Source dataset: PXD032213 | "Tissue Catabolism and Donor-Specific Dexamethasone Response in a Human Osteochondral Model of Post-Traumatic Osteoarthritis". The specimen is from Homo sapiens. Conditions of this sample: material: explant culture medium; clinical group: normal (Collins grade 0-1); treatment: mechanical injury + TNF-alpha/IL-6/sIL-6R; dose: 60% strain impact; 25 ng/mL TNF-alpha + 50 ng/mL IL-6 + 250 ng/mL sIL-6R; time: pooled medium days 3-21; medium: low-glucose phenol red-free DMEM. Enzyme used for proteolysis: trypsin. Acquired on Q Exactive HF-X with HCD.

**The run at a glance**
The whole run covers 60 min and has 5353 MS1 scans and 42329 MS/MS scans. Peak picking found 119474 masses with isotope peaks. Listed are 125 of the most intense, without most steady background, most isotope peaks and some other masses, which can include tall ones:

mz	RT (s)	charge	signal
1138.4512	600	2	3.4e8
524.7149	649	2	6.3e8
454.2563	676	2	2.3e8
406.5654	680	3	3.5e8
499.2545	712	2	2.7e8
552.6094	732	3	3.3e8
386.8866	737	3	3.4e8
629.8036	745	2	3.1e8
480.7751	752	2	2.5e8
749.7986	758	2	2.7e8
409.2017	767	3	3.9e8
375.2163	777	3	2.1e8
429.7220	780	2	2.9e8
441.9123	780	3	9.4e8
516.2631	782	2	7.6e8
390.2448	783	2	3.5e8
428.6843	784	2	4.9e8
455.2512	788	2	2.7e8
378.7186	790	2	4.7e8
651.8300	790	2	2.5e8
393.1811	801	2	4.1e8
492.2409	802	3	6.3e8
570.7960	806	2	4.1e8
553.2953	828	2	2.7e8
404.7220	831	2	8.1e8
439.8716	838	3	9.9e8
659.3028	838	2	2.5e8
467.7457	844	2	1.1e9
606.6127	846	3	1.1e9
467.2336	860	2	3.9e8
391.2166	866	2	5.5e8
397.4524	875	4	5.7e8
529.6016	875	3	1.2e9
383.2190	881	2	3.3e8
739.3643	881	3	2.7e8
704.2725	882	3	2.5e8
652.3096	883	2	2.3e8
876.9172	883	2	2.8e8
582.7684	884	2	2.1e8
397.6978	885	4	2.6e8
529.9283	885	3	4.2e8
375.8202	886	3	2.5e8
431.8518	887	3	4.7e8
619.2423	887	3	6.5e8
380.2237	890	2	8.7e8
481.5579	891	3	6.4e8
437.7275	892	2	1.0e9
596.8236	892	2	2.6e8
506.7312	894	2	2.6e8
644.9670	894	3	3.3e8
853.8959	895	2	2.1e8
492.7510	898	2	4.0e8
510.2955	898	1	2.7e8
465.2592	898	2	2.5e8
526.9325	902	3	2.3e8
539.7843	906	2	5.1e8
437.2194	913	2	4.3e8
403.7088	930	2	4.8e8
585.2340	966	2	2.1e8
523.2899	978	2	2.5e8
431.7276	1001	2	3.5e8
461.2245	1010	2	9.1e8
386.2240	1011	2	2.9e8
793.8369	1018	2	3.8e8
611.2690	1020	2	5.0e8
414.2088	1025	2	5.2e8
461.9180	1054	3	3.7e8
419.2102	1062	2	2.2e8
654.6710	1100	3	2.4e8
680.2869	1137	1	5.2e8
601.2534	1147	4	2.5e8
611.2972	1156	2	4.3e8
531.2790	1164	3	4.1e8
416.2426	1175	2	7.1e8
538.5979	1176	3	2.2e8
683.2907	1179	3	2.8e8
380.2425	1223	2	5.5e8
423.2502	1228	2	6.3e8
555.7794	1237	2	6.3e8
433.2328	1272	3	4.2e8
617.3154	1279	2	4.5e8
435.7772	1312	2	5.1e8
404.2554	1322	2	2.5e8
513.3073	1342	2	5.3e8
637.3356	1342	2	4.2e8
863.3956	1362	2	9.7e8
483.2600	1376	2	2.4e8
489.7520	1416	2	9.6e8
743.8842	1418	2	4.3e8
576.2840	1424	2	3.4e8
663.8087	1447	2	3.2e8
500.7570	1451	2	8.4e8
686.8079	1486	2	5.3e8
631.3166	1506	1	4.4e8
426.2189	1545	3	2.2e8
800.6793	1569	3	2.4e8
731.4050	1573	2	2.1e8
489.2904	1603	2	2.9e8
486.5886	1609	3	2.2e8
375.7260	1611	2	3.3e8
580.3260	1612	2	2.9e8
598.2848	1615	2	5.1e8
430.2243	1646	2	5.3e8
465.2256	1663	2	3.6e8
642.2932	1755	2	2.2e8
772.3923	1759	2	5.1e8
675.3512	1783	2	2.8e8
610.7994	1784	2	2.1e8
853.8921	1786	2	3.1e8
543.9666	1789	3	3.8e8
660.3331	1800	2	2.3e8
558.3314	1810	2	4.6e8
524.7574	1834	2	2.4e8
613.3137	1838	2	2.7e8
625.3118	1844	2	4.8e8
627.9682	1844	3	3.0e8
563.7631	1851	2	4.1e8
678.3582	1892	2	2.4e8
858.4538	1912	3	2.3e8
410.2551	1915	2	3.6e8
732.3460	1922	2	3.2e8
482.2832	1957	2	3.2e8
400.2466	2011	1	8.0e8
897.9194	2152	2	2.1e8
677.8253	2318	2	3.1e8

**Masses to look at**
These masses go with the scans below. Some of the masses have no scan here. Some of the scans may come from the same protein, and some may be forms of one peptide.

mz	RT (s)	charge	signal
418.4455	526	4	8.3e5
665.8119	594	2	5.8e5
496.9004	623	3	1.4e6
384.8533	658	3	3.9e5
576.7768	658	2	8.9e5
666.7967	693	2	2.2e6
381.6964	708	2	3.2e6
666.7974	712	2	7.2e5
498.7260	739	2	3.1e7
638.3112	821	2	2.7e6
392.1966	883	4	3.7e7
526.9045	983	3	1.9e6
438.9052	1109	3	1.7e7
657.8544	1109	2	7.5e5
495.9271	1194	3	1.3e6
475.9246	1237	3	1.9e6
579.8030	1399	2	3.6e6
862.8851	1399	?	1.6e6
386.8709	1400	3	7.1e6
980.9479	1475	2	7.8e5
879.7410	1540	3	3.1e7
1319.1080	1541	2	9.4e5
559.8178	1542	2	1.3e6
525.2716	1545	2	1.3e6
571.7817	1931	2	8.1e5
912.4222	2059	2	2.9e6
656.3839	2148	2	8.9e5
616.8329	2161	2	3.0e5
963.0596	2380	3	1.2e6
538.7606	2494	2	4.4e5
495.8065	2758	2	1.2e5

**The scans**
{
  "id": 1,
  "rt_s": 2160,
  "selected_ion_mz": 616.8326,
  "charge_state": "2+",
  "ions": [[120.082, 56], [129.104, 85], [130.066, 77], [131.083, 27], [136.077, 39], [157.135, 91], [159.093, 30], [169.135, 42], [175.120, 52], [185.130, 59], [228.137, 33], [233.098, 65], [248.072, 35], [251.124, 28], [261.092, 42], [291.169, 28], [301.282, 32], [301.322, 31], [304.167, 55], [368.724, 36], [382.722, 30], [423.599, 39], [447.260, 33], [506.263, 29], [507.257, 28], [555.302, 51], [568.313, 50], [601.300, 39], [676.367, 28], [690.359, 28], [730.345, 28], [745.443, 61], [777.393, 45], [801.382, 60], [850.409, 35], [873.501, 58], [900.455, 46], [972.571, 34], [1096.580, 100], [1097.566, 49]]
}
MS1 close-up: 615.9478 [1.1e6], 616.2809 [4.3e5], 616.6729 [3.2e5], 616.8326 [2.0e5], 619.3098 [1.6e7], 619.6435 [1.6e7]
Peak assignments:
* 175.120 = y1+ +R
* 745.443 = y6+
* 873.501 = y7+ +Q
* 972.571 = y8+ +V
* 261.092 = b2+ +EM
* 233.098 = a2+
Putative IDs:
1. EMVQNLMVLR - good
From: Glucose-6-phosphate 1-dehydrogenase (G6PD, P11413)

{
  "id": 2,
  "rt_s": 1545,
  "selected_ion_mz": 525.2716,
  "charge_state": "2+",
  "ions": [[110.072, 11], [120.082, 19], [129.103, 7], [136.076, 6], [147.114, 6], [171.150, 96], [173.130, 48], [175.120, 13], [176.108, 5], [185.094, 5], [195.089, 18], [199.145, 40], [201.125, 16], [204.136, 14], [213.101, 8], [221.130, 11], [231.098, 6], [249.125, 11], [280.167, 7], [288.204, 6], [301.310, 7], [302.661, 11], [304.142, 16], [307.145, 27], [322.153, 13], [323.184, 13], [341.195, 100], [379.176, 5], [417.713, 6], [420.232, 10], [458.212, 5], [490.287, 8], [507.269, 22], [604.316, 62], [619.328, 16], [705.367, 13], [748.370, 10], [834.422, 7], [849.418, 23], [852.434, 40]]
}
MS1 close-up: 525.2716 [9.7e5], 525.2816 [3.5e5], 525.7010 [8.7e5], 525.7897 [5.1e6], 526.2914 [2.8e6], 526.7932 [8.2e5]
Peak assignments:
* 175.120 = y1+ +R
* 288.204 = y2+ +L
* 490.287 = y4+ +MA
* 619.328 = y5+ +E
* 748.370 = y6+ +E
* 849.418 = y7+ +T
* 201.125 = b2+ +SL
* 173.130 = a2+
Putative IDs:
1. SLTEEMALR - firm
From: Dickkopf-related protein 3 (DKK3, Q9UBP4)
Probable co-eluting peptide: VVFTPSIC(+57.02)K (2+, m/z 525.79): y1+ 147.114, b2+ 199.145, y2+ 307.145, y3+ 420.232, y5+ 604.316, y6+ 705.367, y7+ 852.434

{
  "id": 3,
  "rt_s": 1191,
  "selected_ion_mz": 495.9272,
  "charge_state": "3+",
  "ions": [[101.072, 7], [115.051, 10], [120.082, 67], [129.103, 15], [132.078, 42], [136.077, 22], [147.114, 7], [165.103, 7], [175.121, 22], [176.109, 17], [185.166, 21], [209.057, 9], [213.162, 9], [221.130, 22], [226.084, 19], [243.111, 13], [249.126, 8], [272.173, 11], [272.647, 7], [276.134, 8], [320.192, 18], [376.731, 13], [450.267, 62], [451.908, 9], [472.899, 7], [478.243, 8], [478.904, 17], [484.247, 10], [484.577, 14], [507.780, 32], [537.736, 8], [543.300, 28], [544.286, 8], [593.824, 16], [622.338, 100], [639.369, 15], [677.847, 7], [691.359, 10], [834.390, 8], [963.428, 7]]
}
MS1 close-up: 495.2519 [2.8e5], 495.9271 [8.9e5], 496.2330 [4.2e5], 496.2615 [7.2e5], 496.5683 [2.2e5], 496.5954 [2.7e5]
Peak assignments:
* 175.121 = y1+ +R
* 272.173 = y2+ +P
* 639.369 = y5+ +PNR
* 320.192 = y5++
* 376.731 = y6++ +L
* 450.267 = y7++ +F
* 507.780 = y8++ +D
* 543.300 = y9++ +A
* 593.824 = y10++ +T
* 622.338 = y11++ +G
* 243.111 = b2+ +NQ
* 677.847 = y12-NH3++
* 226.084 = b2-NH3+
* 101.072 = imm Q
* 120.082 = imm F
Putative IDs:
1. NQGTADFLPNRPR - firm
From: Lysyl oxidase homolog 1 (LOXL1, Q08397)

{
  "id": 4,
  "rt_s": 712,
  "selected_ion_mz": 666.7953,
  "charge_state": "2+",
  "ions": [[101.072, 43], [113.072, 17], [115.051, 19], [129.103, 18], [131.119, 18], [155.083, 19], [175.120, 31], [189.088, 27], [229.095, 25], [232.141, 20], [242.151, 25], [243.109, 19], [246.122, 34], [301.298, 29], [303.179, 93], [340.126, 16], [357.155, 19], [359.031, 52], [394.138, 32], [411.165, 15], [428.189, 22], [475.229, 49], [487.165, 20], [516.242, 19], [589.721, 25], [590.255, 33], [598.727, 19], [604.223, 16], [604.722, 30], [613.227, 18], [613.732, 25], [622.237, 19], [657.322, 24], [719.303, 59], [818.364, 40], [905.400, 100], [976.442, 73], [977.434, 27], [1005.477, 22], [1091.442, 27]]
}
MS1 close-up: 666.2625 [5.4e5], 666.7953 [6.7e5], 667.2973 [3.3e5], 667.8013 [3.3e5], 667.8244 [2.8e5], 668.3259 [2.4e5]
Peak assignments:
* 175.120 = y1+ +R
* 232.141 = y2+ +G
* 303.179 = y3+ +A
* 475.229 = y5+ +GN(+0.98)
* 590.255 = y6+ +N(+0.98)
* 719.303 = y7+ +E
* 818.364 = y8+ +V
* 905.400 = y9+ +S
* 976.442 = y10+ +A
* 115.051 = b2+ +GG
* 229.095 = b3+ +N
* 357.155 = b4+ +Q
* 428.189 = b5+ +A
* 340.126 = b4-NH3+
* 411.165 = b5-NH3+
* 243.109 = NQ internal
* 101.072 = imm Q
Putative IDs:
1. GGNQASVEN(+0.98)GN(+0.98)AGR - firm
From: Extracellular superoxide dismutase [Cu-Zn] (SOD3, P08294)

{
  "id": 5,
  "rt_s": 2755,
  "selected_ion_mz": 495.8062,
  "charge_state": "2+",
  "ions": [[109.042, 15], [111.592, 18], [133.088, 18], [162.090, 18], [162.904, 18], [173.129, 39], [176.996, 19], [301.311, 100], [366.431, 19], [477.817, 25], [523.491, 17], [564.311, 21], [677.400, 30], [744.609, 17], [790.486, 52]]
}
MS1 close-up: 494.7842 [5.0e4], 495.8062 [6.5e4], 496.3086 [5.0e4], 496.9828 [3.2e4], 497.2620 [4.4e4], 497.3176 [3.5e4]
Peak assignments:
* 564.311 = y4+
* 677.400 = y5+ +L
* 790.486 = y6+ +I
* 173.129 = a2+
Putative IDs:
1. VTILELFR - good
From: Solute carrier family 2, facilitated glucose transporter member 1 (SLC2A1, P11166)

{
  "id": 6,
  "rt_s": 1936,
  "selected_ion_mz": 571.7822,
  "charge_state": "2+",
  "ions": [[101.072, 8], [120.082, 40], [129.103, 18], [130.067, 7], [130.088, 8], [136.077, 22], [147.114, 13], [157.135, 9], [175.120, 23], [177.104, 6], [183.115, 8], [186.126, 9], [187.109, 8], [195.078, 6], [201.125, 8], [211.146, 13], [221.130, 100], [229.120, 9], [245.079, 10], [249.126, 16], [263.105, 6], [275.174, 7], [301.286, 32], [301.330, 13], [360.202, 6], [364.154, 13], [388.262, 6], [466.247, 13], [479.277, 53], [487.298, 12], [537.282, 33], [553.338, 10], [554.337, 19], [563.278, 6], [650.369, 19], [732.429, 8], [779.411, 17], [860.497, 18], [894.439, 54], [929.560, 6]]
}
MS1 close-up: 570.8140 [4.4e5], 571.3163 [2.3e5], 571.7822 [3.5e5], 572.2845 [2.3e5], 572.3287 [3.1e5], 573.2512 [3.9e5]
Peak assignments:
* 175.120 = y1+ +R
* 466.247 = y4+ +SGF
* 537.282 = y5+ +A
* 650.369 = y6+ +I
* 779.411 = y7+ +E
* 894.439 = y8+ +D
* 249.126 = b2+ +TF
* 364.154 = b3+ +D
* 221.130 = a2+
* 245.079 = DE internal
* 263.105 = FD internal
* 120.082 = imm F
Putative IDs:
1. TFDEIASGFR - firm
From: Solute carrier family 2, facilitated glucose transporter member 1 (SLC2A1, P11166)

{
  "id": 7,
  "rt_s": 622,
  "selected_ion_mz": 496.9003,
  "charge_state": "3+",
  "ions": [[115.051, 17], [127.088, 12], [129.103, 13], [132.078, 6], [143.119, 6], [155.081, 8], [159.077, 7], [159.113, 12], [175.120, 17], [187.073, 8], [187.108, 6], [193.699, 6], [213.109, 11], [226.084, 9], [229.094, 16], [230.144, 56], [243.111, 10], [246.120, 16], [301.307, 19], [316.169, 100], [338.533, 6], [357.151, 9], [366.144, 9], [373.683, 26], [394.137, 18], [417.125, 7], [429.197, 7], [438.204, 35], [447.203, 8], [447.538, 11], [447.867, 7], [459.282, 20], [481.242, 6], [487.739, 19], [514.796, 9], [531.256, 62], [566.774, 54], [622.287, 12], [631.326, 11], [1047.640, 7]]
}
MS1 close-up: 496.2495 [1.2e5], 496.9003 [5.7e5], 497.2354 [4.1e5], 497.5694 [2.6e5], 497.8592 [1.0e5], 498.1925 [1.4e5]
Compared with scan 4, the neutral mass is about 156.10 Da heavier. The peaks in common include that scan's b2+, b3+, b4+ and y1+. Moved by the same mass: scan 4's y3+ to 459.282 (y4+ here), y5+ to 631.326 (y6+ here).
Peak assignments:
* 175.120 = y1+ +R
* 459.282 = y4+ +AGR
* 230.144 = y4++
* 631.326 = y6+ +GN(+0.98)
* 316.169 = y6++
* 373.683 = y7++ +N(+0.98)
* 438.204 = y8++ +E
* 487.739 = y9++ +V
* 531.256 = y10++ +S
* 566.774 = y11++ +A
* 115.051 = b2+ +GG
* 229.094 = b3+ +N
* 357.151 = b4+ +Q
* 429.197 = y8-H2O++
* 622.287 = y12-NH3++
* 159.077 = AS internal
* 159.113 = SV-CO internal
* 187.073 = N(+0.98)A internal
* 187.108 = SV internal
* 243.111 = NQ internal
* 417.125 = EN(+0.98)GN(+0.98) internal
Putative IDs:
1. GGNQASVEN(+0.98)GN(+0.98)AGRR - firm
From: Extracellular superoxide dismutase [Cu-Zn] (SOD3, P08294)

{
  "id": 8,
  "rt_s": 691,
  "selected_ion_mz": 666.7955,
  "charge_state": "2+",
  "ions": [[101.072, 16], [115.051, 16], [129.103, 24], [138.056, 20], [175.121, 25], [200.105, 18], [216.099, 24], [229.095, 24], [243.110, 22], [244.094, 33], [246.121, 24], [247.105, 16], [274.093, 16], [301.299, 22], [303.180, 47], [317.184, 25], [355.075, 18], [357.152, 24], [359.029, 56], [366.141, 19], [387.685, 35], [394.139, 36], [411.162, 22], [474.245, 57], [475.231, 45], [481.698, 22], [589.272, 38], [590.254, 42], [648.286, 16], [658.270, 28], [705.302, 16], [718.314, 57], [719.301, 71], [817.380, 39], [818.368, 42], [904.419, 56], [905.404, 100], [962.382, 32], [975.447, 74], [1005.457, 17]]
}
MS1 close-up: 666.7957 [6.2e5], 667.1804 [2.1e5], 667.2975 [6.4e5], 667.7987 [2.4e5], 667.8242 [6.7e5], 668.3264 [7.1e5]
Peak assignments:
* 175.121 = y1+ +R
* 303.180 = y3+ +AG
* 475.231 = y5+ +GN(+0.98)
* 590.254 = y6+ +N(+0.98)
* 719.301 = y7+ +E
* 818.368 = y8+ +V
* 905.404 = y9+ +S
* 115.051 = b2+ +GG
* 229.095 = b3+ +N
* 357.152 = b4+ +Q
* 411.162 = b5-NH3+
* 244.094 = GN(+0.98)A internal
* 101.072 = imm Q
Putative IDs:
1. GGNQASVEN(+0.98)GN(+0.98)AGR - tentative
2. GGNQ(+0.98)ASVEN(+0.98)GNAGR - speculative
3. GGNQ(+0.98)ASVENGN(+0.98)AGR - speculative
4. GGN(+0.98)QASVEN(+0.98)GNAGR - speculative
Same sequence; the site is what is uncertain.
From: Extracellular superoxide dismutase [Cu-Zn] (SOD3, P08294)

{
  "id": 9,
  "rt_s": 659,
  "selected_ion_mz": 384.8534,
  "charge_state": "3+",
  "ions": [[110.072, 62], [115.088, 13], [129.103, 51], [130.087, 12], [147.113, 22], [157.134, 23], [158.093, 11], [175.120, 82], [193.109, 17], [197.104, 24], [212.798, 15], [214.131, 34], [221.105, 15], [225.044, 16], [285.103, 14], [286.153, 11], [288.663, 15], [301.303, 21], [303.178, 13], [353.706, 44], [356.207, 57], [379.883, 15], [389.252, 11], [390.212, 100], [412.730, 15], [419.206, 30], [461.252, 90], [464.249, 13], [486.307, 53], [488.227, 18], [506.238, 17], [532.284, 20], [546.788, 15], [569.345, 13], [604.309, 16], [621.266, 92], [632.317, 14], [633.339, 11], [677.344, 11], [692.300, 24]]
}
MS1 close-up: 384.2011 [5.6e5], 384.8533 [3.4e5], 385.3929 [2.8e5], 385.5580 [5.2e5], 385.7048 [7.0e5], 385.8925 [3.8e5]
Peak assignments:
* 175.120 = y1+ +R
* 303.178 = y2+ +Q
* 390.212 = y3+ +S
* 461.252 = y4+ +A
* 532.284 = y5+ +A
* 419.206 = b3+ +RFD
* 506.238 = b4+ +S
* 621.266 = b5+ +D
* 692.300 = b6+ +A
* 158.093 = y1-NH3+
* 286.153 = y2-NH3+
* 488.227 = b4-H2O+
Putative IDs:
1. RFDSDAASQR - firm
From: HLA class I histocompatibility antigen, A alpha chain (HLA-A, P04439)

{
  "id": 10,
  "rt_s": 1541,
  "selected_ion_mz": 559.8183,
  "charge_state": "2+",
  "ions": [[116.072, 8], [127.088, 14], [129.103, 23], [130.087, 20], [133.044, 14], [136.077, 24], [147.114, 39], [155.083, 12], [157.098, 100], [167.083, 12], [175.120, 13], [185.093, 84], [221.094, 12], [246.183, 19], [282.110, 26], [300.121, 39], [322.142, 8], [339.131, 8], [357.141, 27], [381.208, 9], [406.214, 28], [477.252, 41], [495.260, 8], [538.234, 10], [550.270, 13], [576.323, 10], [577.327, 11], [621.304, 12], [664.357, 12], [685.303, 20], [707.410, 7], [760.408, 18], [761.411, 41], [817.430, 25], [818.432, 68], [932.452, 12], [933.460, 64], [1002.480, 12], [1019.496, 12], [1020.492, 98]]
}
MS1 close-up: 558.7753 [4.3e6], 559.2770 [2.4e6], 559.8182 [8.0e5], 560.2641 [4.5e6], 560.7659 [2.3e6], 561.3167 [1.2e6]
Peak assignments:
* 147.114 = y1+ +K
* 495.260 = y4+ +YQG
* 707.410 = y6+ +LV
* 155.083 = b2+ +GP
* 129.103 = y1-H2O+
* 130.087 = y1-NH3+
* 127.088 = a2+
* 136.077 = imm Y
Putative IDs:
1. GPSGLLVYQGK - good
From: NADH-cytochrome b5 reductase 3 (CYB5R3, P00387)

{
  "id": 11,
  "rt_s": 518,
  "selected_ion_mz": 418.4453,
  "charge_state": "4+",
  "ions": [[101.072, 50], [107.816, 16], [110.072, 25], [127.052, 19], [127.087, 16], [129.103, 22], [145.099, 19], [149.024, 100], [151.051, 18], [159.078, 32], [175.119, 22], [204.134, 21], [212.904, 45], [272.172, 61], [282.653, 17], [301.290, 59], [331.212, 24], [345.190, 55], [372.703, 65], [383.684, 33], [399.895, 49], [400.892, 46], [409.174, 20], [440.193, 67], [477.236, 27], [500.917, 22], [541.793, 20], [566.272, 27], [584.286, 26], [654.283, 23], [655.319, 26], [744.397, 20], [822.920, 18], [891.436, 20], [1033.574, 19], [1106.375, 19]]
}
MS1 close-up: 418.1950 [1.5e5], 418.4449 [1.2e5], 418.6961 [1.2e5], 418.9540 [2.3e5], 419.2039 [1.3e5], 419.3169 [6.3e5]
Peak assignments: -
Putative IDs: no confident match

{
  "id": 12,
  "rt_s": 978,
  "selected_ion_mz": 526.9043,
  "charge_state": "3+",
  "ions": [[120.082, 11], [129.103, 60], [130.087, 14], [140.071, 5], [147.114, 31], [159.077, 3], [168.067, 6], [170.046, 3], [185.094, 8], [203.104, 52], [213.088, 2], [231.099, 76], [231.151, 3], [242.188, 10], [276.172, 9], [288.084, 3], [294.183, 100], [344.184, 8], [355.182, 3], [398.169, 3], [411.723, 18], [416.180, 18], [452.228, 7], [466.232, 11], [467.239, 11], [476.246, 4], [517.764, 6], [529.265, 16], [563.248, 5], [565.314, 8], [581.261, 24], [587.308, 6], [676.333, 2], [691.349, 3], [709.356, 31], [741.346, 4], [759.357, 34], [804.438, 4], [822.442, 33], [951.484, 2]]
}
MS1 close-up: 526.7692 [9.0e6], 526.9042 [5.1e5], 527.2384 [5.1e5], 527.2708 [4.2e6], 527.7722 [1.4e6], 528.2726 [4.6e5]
Peak assignments:
* 147.114 = y1+ +K
* 294.183 = y2+ +F
* 203.104 = b2+ +TT
* 129.103 = y1-H2O+
* 130.087 = y1-NH3+
* 276.172 = y2-H2O+
* 185.094 = b2-H2O+
* 398.169 = b8-H2O++
* 120.082 = imm F
Putative IDs:
1. TTANC(+57.02)GAHDELDFK - tentative
From: Nuclear factor of activated T-cells, cytoplasmic 3 (NFATC3, Q12968), if the peptide is right

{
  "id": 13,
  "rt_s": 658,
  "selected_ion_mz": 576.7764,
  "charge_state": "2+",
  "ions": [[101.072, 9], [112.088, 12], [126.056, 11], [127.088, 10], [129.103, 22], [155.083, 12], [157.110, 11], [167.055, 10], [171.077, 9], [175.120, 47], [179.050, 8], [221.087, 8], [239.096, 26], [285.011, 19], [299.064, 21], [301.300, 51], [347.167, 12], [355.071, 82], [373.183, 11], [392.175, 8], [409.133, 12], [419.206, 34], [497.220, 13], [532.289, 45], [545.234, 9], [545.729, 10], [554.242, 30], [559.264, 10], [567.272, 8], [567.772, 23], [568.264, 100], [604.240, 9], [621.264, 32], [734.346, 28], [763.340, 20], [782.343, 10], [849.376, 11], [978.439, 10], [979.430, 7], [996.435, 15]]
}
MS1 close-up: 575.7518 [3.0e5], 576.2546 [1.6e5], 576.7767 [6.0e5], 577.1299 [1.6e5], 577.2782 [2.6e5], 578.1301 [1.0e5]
The same neutral mass as scan 9, at another charge and at about the same time. Recurring here: scan 9's b3+, b5+, y1+ and y5+.
Peak assignments:
* 175.120 = y1+ +R
* 532.289 = y5+
* 734.346 = y7+ +SD
* 849.376 = y8+ +D
* 996.435 = y9+ +F
* 419.206 = b3+ +RFD
* 621.264 = b5+ +SD
* 763.340 = b7+ +AA
* 978.439 = b9+ +SQ
* 157.110 = y1-H2O+
* 373.183 = y3-NH3+
* 979.430 = y9-NH3+
* 604.240 = b5-NH3+
* 567.772 = prec-H2O++
* 568.264 = prec-NH3++
* 101.072 = imm Q
* 112.088 = imm R-NH3
Putative IDs:
1. RFDSDAASQR - firm
From: HLA class I histocompatibility antigen, A alpha chain (HLA-A, P04439)

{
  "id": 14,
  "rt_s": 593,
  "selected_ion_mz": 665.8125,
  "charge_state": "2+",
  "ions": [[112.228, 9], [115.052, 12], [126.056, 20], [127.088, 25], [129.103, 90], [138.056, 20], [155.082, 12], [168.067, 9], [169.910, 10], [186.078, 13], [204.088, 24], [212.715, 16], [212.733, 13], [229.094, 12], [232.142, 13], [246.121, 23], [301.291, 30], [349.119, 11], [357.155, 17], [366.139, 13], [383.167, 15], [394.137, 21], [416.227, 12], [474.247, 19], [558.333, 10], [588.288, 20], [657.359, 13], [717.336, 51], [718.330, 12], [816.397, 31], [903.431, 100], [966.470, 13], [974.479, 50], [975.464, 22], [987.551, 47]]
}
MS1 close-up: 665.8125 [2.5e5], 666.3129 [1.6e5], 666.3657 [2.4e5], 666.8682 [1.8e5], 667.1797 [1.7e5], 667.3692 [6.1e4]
Relative to scan 4, the neutral mass is about 1.97 Da lighter. The peaks in common include that scan's b2+, b3+, b4+ and y2+. Shifted by that mass: scan 4's y6+ to 588.288, y7+ to 717.336, y8+ to 816.397, y9+ to 903.431, y10+ to 974.479.
Peak assignments:
* 232.142 = y2+ +GR
* 474.247 = y5+ +GNA
* 588.288 = y6+ +N
* 717.336 = y7+ +E
* 816.397 = y8+ +V
* 903.431 = y9+ +S
* 974.479 = y10+ +A
* 115.052 = b2+ +GG
* 229.094 = b3+ +N
* 357.155 = b4+ +Q
Putative IDs:
1. GGNQASVENGNAGR - firm
From: Extracellular superoxide dismutase [Cu-Zn] (SOD3, P08294)

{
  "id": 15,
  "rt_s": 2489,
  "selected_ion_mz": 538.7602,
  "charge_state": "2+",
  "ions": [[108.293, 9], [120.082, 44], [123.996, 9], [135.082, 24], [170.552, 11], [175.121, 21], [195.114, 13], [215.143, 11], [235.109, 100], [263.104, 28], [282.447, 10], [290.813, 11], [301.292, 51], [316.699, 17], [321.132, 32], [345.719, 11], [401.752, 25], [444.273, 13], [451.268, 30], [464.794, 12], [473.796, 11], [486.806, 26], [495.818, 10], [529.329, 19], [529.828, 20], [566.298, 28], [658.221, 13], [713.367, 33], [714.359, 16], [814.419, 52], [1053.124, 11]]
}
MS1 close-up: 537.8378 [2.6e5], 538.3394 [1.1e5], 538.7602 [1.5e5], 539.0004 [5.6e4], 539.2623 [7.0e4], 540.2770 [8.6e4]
Peak assignments:
* 175.121 = y1+ +R
* 451.268 = y3+ +LY
* 566.298 = y4+ +D
* 713.367 = y5+ +F
* 814.419 = y6+ +T
* 263.104 = b2+ +DF
* 235.109 = a2+
* 120.082 = imm F
Putative IDs:
1. DFTFDLYR - firm
From: Plasma serine protease inhibitor (SERPINA5, P05154)

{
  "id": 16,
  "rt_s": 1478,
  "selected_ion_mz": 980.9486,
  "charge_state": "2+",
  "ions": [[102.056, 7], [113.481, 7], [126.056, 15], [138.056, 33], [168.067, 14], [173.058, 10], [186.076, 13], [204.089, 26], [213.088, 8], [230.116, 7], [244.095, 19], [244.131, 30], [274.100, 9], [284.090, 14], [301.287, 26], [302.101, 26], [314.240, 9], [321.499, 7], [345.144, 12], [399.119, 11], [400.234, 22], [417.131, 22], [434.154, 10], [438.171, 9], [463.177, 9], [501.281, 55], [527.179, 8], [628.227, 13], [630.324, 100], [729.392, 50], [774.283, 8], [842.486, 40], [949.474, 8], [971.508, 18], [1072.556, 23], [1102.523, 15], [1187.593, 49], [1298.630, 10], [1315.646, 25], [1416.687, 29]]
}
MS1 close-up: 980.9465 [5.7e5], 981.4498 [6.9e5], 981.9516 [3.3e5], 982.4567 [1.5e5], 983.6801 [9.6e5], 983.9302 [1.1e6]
Peak assignments:
* 244.131 = y3+ +PAG
* 400.234 = y4+ +R
* 501.281 = y5+ +T
* 630.324 = y6+ +E
* 729.392 = y7+ +V
* 842.486 = y8+ +L
* 971.508 = y9+ +E
* 1072.556 = y10+ +T
* 1187.593 = y11+ +D
* 1315.646 = y12+ +Q
* 1416.687 = y13+ +T
* 173.058 = b2+ +DG
* 302.101 = b3+ +E
* 417.131 = b4+ +D
* 774.283 = b7+ +QTQ
* 1298.630 = y12-NH3+
* 284.090 = b3-H2O+
* 399.119 = b4-H2O+
* 527.179 = b5-H2O+
* 628.227 = b6-H2O+
* 274.100 = a3+
* 230.116 = QT internal
* 244.095 = DQ internal
* 345.144 = DQT internal
* 102.056 = imm E
Putative IDs:
1. DGEDQTQDTELVETRPAG - firm
From: HLA class I histocompatibility antigen, A alpha chain (HLA-A, P04439) (or a close relative)

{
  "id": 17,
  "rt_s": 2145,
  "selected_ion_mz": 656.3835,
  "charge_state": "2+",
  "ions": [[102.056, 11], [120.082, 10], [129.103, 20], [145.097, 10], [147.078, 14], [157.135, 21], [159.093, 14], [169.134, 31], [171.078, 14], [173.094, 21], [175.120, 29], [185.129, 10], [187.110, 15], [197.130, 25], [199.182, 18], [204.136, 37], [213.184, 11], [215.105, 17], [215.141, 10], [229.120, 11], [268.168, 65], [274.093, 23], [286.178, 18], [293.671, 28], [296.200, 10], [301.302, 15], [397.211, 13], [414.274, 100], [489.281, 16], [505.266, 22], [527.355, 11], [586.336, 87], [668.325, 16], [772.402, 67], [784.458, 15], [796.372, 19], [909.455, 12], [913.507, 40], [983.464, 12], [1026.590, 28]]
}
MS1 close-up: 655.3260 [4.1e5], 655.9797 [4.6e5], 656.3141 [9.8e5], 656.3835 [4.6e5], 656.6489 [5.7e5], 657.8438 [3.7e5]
Peak assignments:
* 204.136 = y2+ +GK
* 414.274 = y4+ +PL
* 527.355 = y5+ +L
* 784.458 = y7+ +EQ
* 913.507 = y8+ +E
* 1026.590 = y9+ +L
* 173.094 = b2+ +AT
* 286.178 = b3+ +L
* 129.103 = y1-H2O+
* 187.110 = y2-NH3+
* 268.168 = b3-H2O+
* 145.097 = a2+
* 102.056 = imm E
Putative IDs:
1. ATLLEEQLPLGK - firm
From: Programmed cell death 1 ligand 2 (PDCD1LG2, Q9BQ51)

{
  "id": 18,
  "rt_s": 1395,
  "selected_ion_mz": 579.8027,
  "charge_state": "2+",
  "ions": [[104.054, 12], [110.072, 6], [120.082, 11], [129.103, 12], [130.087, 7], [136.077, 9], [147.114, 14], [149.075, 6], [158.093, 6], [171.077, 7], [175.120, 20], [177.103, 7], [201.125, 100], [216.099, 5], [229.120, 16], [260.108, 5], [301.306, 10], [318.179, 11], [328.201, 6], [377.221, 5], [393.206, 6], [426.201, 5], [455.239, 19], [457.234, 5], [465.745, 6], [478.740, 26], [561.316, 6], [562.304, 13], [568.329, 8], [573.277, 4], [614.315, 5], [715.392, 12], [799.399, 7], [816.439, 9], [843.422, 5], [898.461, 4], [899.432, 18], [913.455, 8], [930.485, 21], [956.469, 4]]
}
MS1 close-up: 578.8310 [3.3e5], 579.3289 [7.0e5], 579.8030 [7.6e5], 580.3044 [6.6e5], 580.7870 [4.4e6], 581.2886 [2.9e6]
Peak assignments:
* 147.114 = y1+ +K
* 318.179 = y3+ +GN
* 455.239 = y4+ +H
* 715.392 = y6+ +FI
* 816.439 = y7+ +T
* 930.485 = y8+ +N
* 465.745 = y8++
* 229.120 = b2+ +DI
* 129.103 = y1-H2O+
* 130.087 = y1-NH3+
* 913.455 = y8-NH3+
* 457.234 = y8-NH3++
* 426.201 = b4-H2O+
* 201.125 = a2+
* 216.099 = NT internal
* 110.072 = imm H
* 120.082 = imm F
Putative IDs:
1. DINTFIHGNK - firm
From: Angiogenin (ANG, P03950)

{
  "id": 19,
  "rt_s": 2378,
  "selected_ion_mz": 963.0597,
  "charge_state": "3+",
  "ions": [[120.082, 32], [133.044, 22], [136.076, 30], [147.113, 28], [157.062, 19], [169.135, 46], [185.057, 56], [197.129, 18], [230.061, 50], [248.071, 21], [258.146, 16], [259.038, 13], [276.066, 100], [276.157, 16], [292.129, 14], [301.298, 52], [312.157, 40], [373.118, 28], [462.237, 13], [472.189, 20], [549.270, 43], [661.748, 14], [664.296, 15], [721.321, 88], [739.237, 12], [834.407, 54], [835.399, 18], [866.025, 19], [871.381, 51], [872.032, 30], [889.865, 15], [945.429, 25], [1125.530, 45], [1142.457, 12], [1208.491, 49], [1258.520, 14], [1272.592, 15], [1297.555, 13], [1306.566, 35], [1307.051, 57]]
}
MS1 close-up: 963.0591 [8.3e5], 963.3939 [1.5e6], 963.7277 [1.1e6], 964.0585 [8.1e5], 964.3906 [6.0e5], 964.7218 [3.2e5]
Peak assignments: -
Putative IDs: unknown

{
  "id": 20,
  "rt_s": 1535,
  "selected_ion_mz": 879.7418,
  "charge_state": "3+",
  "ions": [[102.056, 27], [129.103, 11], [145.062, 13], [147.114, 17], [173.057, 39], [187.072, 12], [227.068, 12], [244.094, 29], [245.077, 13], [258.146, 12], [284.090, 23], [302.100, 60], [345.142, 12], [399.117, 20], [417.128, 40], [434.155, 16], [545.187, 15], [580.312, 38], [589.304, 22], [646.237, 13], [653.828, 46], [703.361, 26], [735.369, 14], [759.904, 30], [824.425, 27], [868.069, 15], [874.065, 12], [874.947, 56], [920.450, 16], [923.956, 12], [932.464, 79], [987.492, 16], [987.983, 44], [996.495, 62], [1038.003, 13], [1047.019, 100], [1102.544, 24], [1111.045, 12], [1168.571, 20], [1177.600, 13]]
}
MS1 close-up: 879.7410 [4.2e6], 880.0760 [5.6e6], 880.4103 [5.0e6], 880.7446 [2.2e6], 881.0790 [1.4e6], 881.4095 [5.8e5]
Compared with scan 16, this peptide measures about 676.32 Da heavier. Shared peaks include that scan's b2+, b3+ and b4+. Shifted by that mass: that scan's y3+ to 920.450 (y9+ here), y5+ to 1177.600 (y11+ here).
Peak assignments:
* 147.114 = y1+ +K
* 580.312 = y5+
* 920.450 = y9+
* 1177.600 = y11+ +TR
* 589.304 = y11++
* 653.828 = y12++ +E
* 703.361 = y13++ +V
* 759.904 = y14++ +L
* 824.425 = y15++ +E
* 874.947 = y16++ +T
* 932.464 = y17++ +D
* 996.495 = y18++ +Q
* 1047.019 = y19++ +T
* 1111.045 = y20++ +Q
* 1168.571 = y21++ +D
* 173.057 = b2+ +DG
* 302.100 = b3+ +E
* 417.128 = b4+ +D
* 545.187 = b5+ +Q
* 646.237 = b6+ +T
* 129.103 = y1-H2O+
* 258.146 = y2-NH3+
* 923.956 = y17-NH3++
* 987.492 = y18-H2O++
* 987.983 = y18-NH3++
* 1038.003 = y19-H2O++
* 1102.544 = y20-NH3++
* 284.090 = b3-H2O+
* 399.117 = b4-H2O+
* 145.062 = a2+
* 874.065 = prec-NH3+++
* 187.072 = GE internal
* 227.068 = ED-H2O internal
* 244.094 = DQ internal
* 245.077 = ED internal
* 345.142 = DQT internal
* 102.056 = imm E
Putative IDs:
1. DGEDQTQDTELVETRPAGDGTFQK - firm
From: HLA class I histocompatibility antigen, A alpha chain (HLA-A, P04439) (or a close relative)

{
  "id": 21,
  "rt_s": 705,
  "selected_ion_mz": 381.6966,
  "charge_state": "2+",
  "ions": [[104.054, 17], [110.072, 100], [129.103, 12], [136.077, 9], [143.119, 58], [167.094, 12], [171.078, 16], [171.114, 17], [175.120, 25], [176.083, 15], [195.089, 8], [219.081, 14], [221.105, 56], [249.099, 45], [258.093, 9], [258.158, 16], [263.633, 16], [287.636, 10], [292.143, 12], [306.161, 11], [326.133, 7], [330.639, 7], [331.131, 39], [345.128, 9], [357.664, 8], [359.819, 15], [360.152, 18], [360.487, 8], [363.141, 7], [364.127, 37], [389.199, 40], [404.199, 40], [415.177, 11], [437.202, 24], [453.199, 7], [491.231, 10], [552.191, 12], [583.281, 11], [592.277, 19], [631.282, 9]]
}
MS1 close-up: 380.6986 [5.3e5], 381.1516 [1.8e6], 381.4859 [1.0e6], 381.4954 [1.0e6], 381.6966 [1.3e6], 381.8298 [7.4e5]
Peak assignments:
* 404.199 = y3+ +PC(+57.02)K
* 491.231 = y4+ +S
* 592.277 = y5+ +T
* 171.114 = b2+ +GL
* 129.103 = y1-H2O+
* 287.636 = y5-H2O++
* 143.119 = a2+
Putative IDs:
1. GLTSPC(+57.02)K - good
From: Angiogenin (ANG, P03950)

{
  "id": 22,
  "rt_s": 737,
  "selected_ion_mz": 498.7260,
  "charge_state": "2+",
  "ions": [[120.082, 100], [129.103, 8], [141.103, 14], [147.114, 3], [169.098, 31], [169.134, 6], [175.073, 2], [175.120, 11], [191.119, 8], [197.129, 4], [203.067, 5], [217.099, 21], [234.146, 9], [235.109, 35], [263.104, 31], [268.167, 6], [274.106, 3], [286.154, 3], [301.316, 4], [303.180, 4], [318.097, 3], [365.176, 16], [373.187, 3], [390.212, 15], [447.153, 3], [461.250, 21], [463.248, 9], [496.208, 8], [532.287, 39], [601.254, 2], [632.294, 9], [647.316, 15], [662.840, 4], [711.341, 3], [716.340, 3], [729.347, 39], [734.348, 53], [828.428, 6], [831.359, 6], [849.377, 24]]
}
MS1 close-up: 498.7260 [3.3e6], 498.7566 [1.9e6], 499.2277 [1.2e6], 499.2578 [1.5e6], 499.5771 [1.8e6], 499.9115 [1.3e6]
Relative to scan 13, this peptide measures about 156.10 Da lighter. Shared peaks include scan 13's y1+, y5+, y7+ and y8+. Shifted by that mass: scan 13's b3+ to 263.104 (b2+ here).
Peak assignments:
* 175.120 = y1+ +R
* 303.180 = y2+ +Q
* 390.212 = y3+ +S
* 461.250 = y4+ +A
* 532.287 = y5+ +A
* 647.316 = y6+ +D
* 734.348 = y7+ +S
* 849.377 = y8+ +D
* 263.104 = b2+ +FD
* 286.154 = y2-NH3+
* 373.187 = y3-NH3+
* 716.340 = y7-H2O+
* 831.359 = y8-H2O+
* 447.153 = b4-H2O+
* 235.109 = a2+
* 175.073 = DS-CO internal
* 203.067 = DS internal
* 274.106 = SDA internal
* 318.097 = DSD internal
* 120.082 = imm F
Putative IDs:
1. FDSDAASQR - firm
From: HLA class I histocompatibility antigen, A alpha chain (HLA-A, P04439)

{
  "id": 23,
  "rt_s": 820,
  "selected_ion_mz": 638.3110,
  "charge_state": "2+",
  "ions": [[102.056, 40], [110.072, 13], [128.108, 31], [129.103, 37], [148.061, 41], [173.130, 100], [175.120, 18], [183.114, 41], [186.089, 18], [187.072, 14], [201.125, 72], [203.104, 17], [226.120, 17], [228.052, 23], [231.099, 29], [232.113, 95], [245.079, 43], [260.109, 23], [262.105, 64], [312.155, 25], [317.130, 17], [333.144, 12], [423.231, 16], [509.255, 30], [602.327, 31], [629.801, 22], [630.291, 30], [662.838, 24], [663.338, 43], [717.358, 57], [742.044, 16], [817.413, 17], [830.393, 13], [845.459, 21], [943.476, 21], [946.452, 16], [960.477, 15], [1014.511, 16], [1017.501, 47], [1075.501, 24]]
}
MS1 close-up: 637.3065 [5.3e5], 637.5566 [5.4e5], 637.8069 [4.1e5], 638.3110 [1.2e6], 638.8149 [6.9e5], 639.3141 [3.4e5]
Peak assignments:
* 148.061 = y1+ +E
* 262.105 = y2+ +N
* 333.144 = y3+ +A
* 817.413 = y7+
* 946.452 = y8+ +E
* 1075.501 = y9+ +E
* 201.125 = b2+ +VT
* 830.393 = b7+
* 943.476 = b8+ +L
* 1014.511 = b9+ +A
* 245.079 = y2-NH3+
* 183.114 = b2-H2O+
* 312.155 = b3-H2O+
* 173.130 = a2+
* 629.801 = prec-NH3++
* 186.089 = AN internal
* 203.104 = TE-CO internal
* 231.099 = TE internal
* 102.056 = imm E
Putative IDs:
1. VTEENKELANE - firm
From: Thrombospondin-1 (THBS1, P07996)

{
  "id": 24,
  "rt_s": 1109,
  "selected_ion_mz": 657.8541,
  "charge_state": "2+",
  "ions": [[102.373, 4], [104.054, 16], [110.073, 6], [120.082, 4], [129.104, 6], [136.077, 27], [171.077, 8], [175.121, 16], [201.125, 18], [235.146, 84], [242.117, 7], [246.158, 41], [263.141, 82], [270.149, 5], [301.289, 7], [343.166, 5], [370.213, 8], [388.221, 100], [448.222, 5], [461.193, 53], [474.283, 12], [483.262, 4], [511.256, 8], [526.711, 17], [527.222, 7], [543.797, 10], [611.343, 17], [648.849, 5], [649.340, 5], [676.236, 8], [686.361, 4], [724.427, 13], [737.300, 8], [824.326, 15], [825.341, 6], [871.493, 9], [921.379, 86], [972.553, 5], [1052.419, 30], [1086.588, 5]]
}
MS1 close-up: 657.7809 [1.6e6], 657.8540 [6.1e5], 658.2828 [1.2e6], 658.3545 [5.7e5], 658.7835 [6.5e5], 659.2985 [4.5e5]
Against scan 18, this peptide measures about 156.10 Da heavier. Moved by the same mass: scan 18's y3+ to 474.283 (y4+ here), y4+ to 611.343 (y5+ here), y6+ to 871.493 (y7+ here), y7+ to 972.553 (y8+ here), y8+ to 1086.588 (y9+ here).
Peak assignments:
* 175.121 = y1+ +R
* 474.283 = y4+ +GNK
* 611.343 = y5+ +H
* 724.427 = y6+ +I
* 871.493 = y7+ +F
* 972.553 = y8+ +T
* 1086.588 = y9+ +N
* 543.797 = y9++
* 343.166 = b3+ +DIN
* 686.361 = b6-H2O+
* 201.125 = a2+
* 648.849 = prec-H2O++
* 649.340 = prec-NH3++
* 110.073 = imm H
* 120.082 = imm F
Putative IDs:
1. DINTFIHGNKR - firm
From: Angiogenin (ANG, P03950)
Probable co-eluting peptide: YVMPSC(+57.02)ESDAR (2+, m/z 657.78): y2+ 246.158, b2+ 263.141, y4+ 448.222, y6+ 737.300, y7+ 824.326, y8+ 921.379, y9+ 1052.419

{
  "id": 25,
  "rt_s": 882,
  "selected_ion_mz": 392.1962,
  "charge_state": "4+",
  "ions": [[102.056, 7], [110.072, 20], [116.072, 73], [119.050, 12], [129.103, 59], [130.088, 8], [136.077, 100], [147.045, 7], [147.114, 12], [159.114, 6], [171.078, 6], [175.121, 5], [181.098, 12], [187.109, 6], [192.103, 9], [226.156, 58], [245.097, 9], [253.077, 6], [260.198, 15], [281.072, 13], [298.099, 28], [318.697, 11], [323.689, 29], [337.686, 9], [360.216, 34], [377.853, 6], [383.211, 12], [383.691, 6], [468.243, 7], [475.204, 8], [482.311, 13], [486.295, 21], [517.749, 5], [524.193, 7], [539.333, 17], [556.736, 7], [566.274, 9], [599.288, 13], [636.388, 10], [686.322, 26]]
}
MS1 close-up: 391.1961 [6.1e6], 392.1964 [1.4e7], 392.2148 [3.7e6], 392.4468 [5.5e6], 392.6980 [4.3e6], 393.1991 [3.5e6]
Peak assignments:
* 116.072 = y1+ +P
* 468.243 = y12+++
* 556.736 = b9++
* 226.156 = y2-H2O+
* 102.056 = imm E
* 110.072 = imm H
* 136.077 = imm Y
Putative IDs:
1. YTC(+57.02)HVQHEGLPKP - speculative
From: HLA class I histocompatibility antigen, A alpha chain (HLA-A, P04439) (or a close relative), if the peptide is right

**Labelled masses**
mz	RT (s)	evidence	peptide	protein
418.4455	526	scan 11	no label	-
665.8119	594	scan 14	GGNQASVENGNAGR	SOD3
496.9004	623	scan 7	GGNQASVEN(+0.98)GN(+0.98)AGRR	SOD3
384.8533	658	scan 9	RFDSDAASQR	HLA-A
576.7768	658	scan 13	RFDSDAASQR	HLA-A
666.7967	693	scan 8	GGNQASVEN(+0.98)GN(+0.98)AGR (site uncertain)	SOD3
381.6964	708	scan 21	GLTSPC(+57.02)K	ANG
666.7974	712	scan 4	GGNQASVEN(+0.98)GN(+0.98)AGR	SOD3
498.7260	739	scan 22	FDSDAASQR	HLA-A
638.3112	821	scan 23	VTEENKELANE	THBS1
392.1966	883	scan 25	YTC(+57.02)HVQHEGLPKP (only a guess)	HLA-A (or a close relative), if the peptide is right
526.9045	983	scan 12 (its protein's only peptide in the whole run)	TTANC(+57.02)GAHDELDFK (uncertain)	NFATC3, if the peptide is right (rests on one peptide)
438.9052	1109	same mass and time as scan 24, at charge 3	DINTFIHGNKR	ANG
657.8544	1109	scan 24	DINTFIHGNKR	ANG
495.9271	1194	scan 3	NQGTADFLPNRPR	LOXL1
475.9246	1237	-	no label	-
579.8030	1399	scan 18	DINTFIHGNK	ANG
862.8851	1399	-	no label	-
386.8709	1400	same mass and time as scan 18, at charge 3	DINTFIHGNK	ANG
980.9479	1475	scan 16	DGEDQTQDTELVETRPAG	HLA-A (or a close relative)
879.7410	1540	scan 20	DGEDQTQDTELVETRPAGDGTFQK	HLA-A (or a close relative)
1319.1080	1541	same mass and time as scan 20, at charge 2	DGEDQTQDTELVETRPAGDGTFQK	HLA-A (or a close relative)
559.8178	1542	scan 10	GPSGLLVYQGK	CYB5R3
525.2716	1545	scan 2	SLTEEMALR	DKK3
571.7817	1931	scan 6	TFDEIASGFR	SLC2A1
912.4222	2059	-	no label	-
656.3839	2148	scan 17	ATLLEEQLPLGK	PDCD1LG2
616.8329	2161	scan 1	EMVQNLMVLR	G6PD
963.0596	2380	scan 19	no label	-
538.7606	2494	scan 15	DFTFDLYR	SERPINA5
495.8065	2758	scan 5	VTILELFR	SLC2A1

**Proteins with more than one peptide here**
- Scans 4, 7, 8 and 14: 2 peptides of Extracellular superoxide dismutase [Cu-Zn] (SOD3, P08294). These scans cover residues 190-204 of its 240 residues.
- Scans 5 and 6: 2 peptides of Solute carrier family 2, facilitated glucose transporter member 1 (SLC2A1, P11166). These scans cover residues 257-264 and 459-468 of its 492 residues.
- Scans 9, 13, 16, 20 and 22: 4 peptides of HLA class I histocompatibility antigen, A alpha chain (HLA-A, P04439). These scans cover residues 59-68 and 244-267 of its 365 residues. 2 of the peptides could also come from a close relative. Scan 25 may belong here too.
- Scans 18, 21 and 24: 3 peptides of Angiogenin (ANG, P03950). These scans cover residues 58-75 of its 147 residues.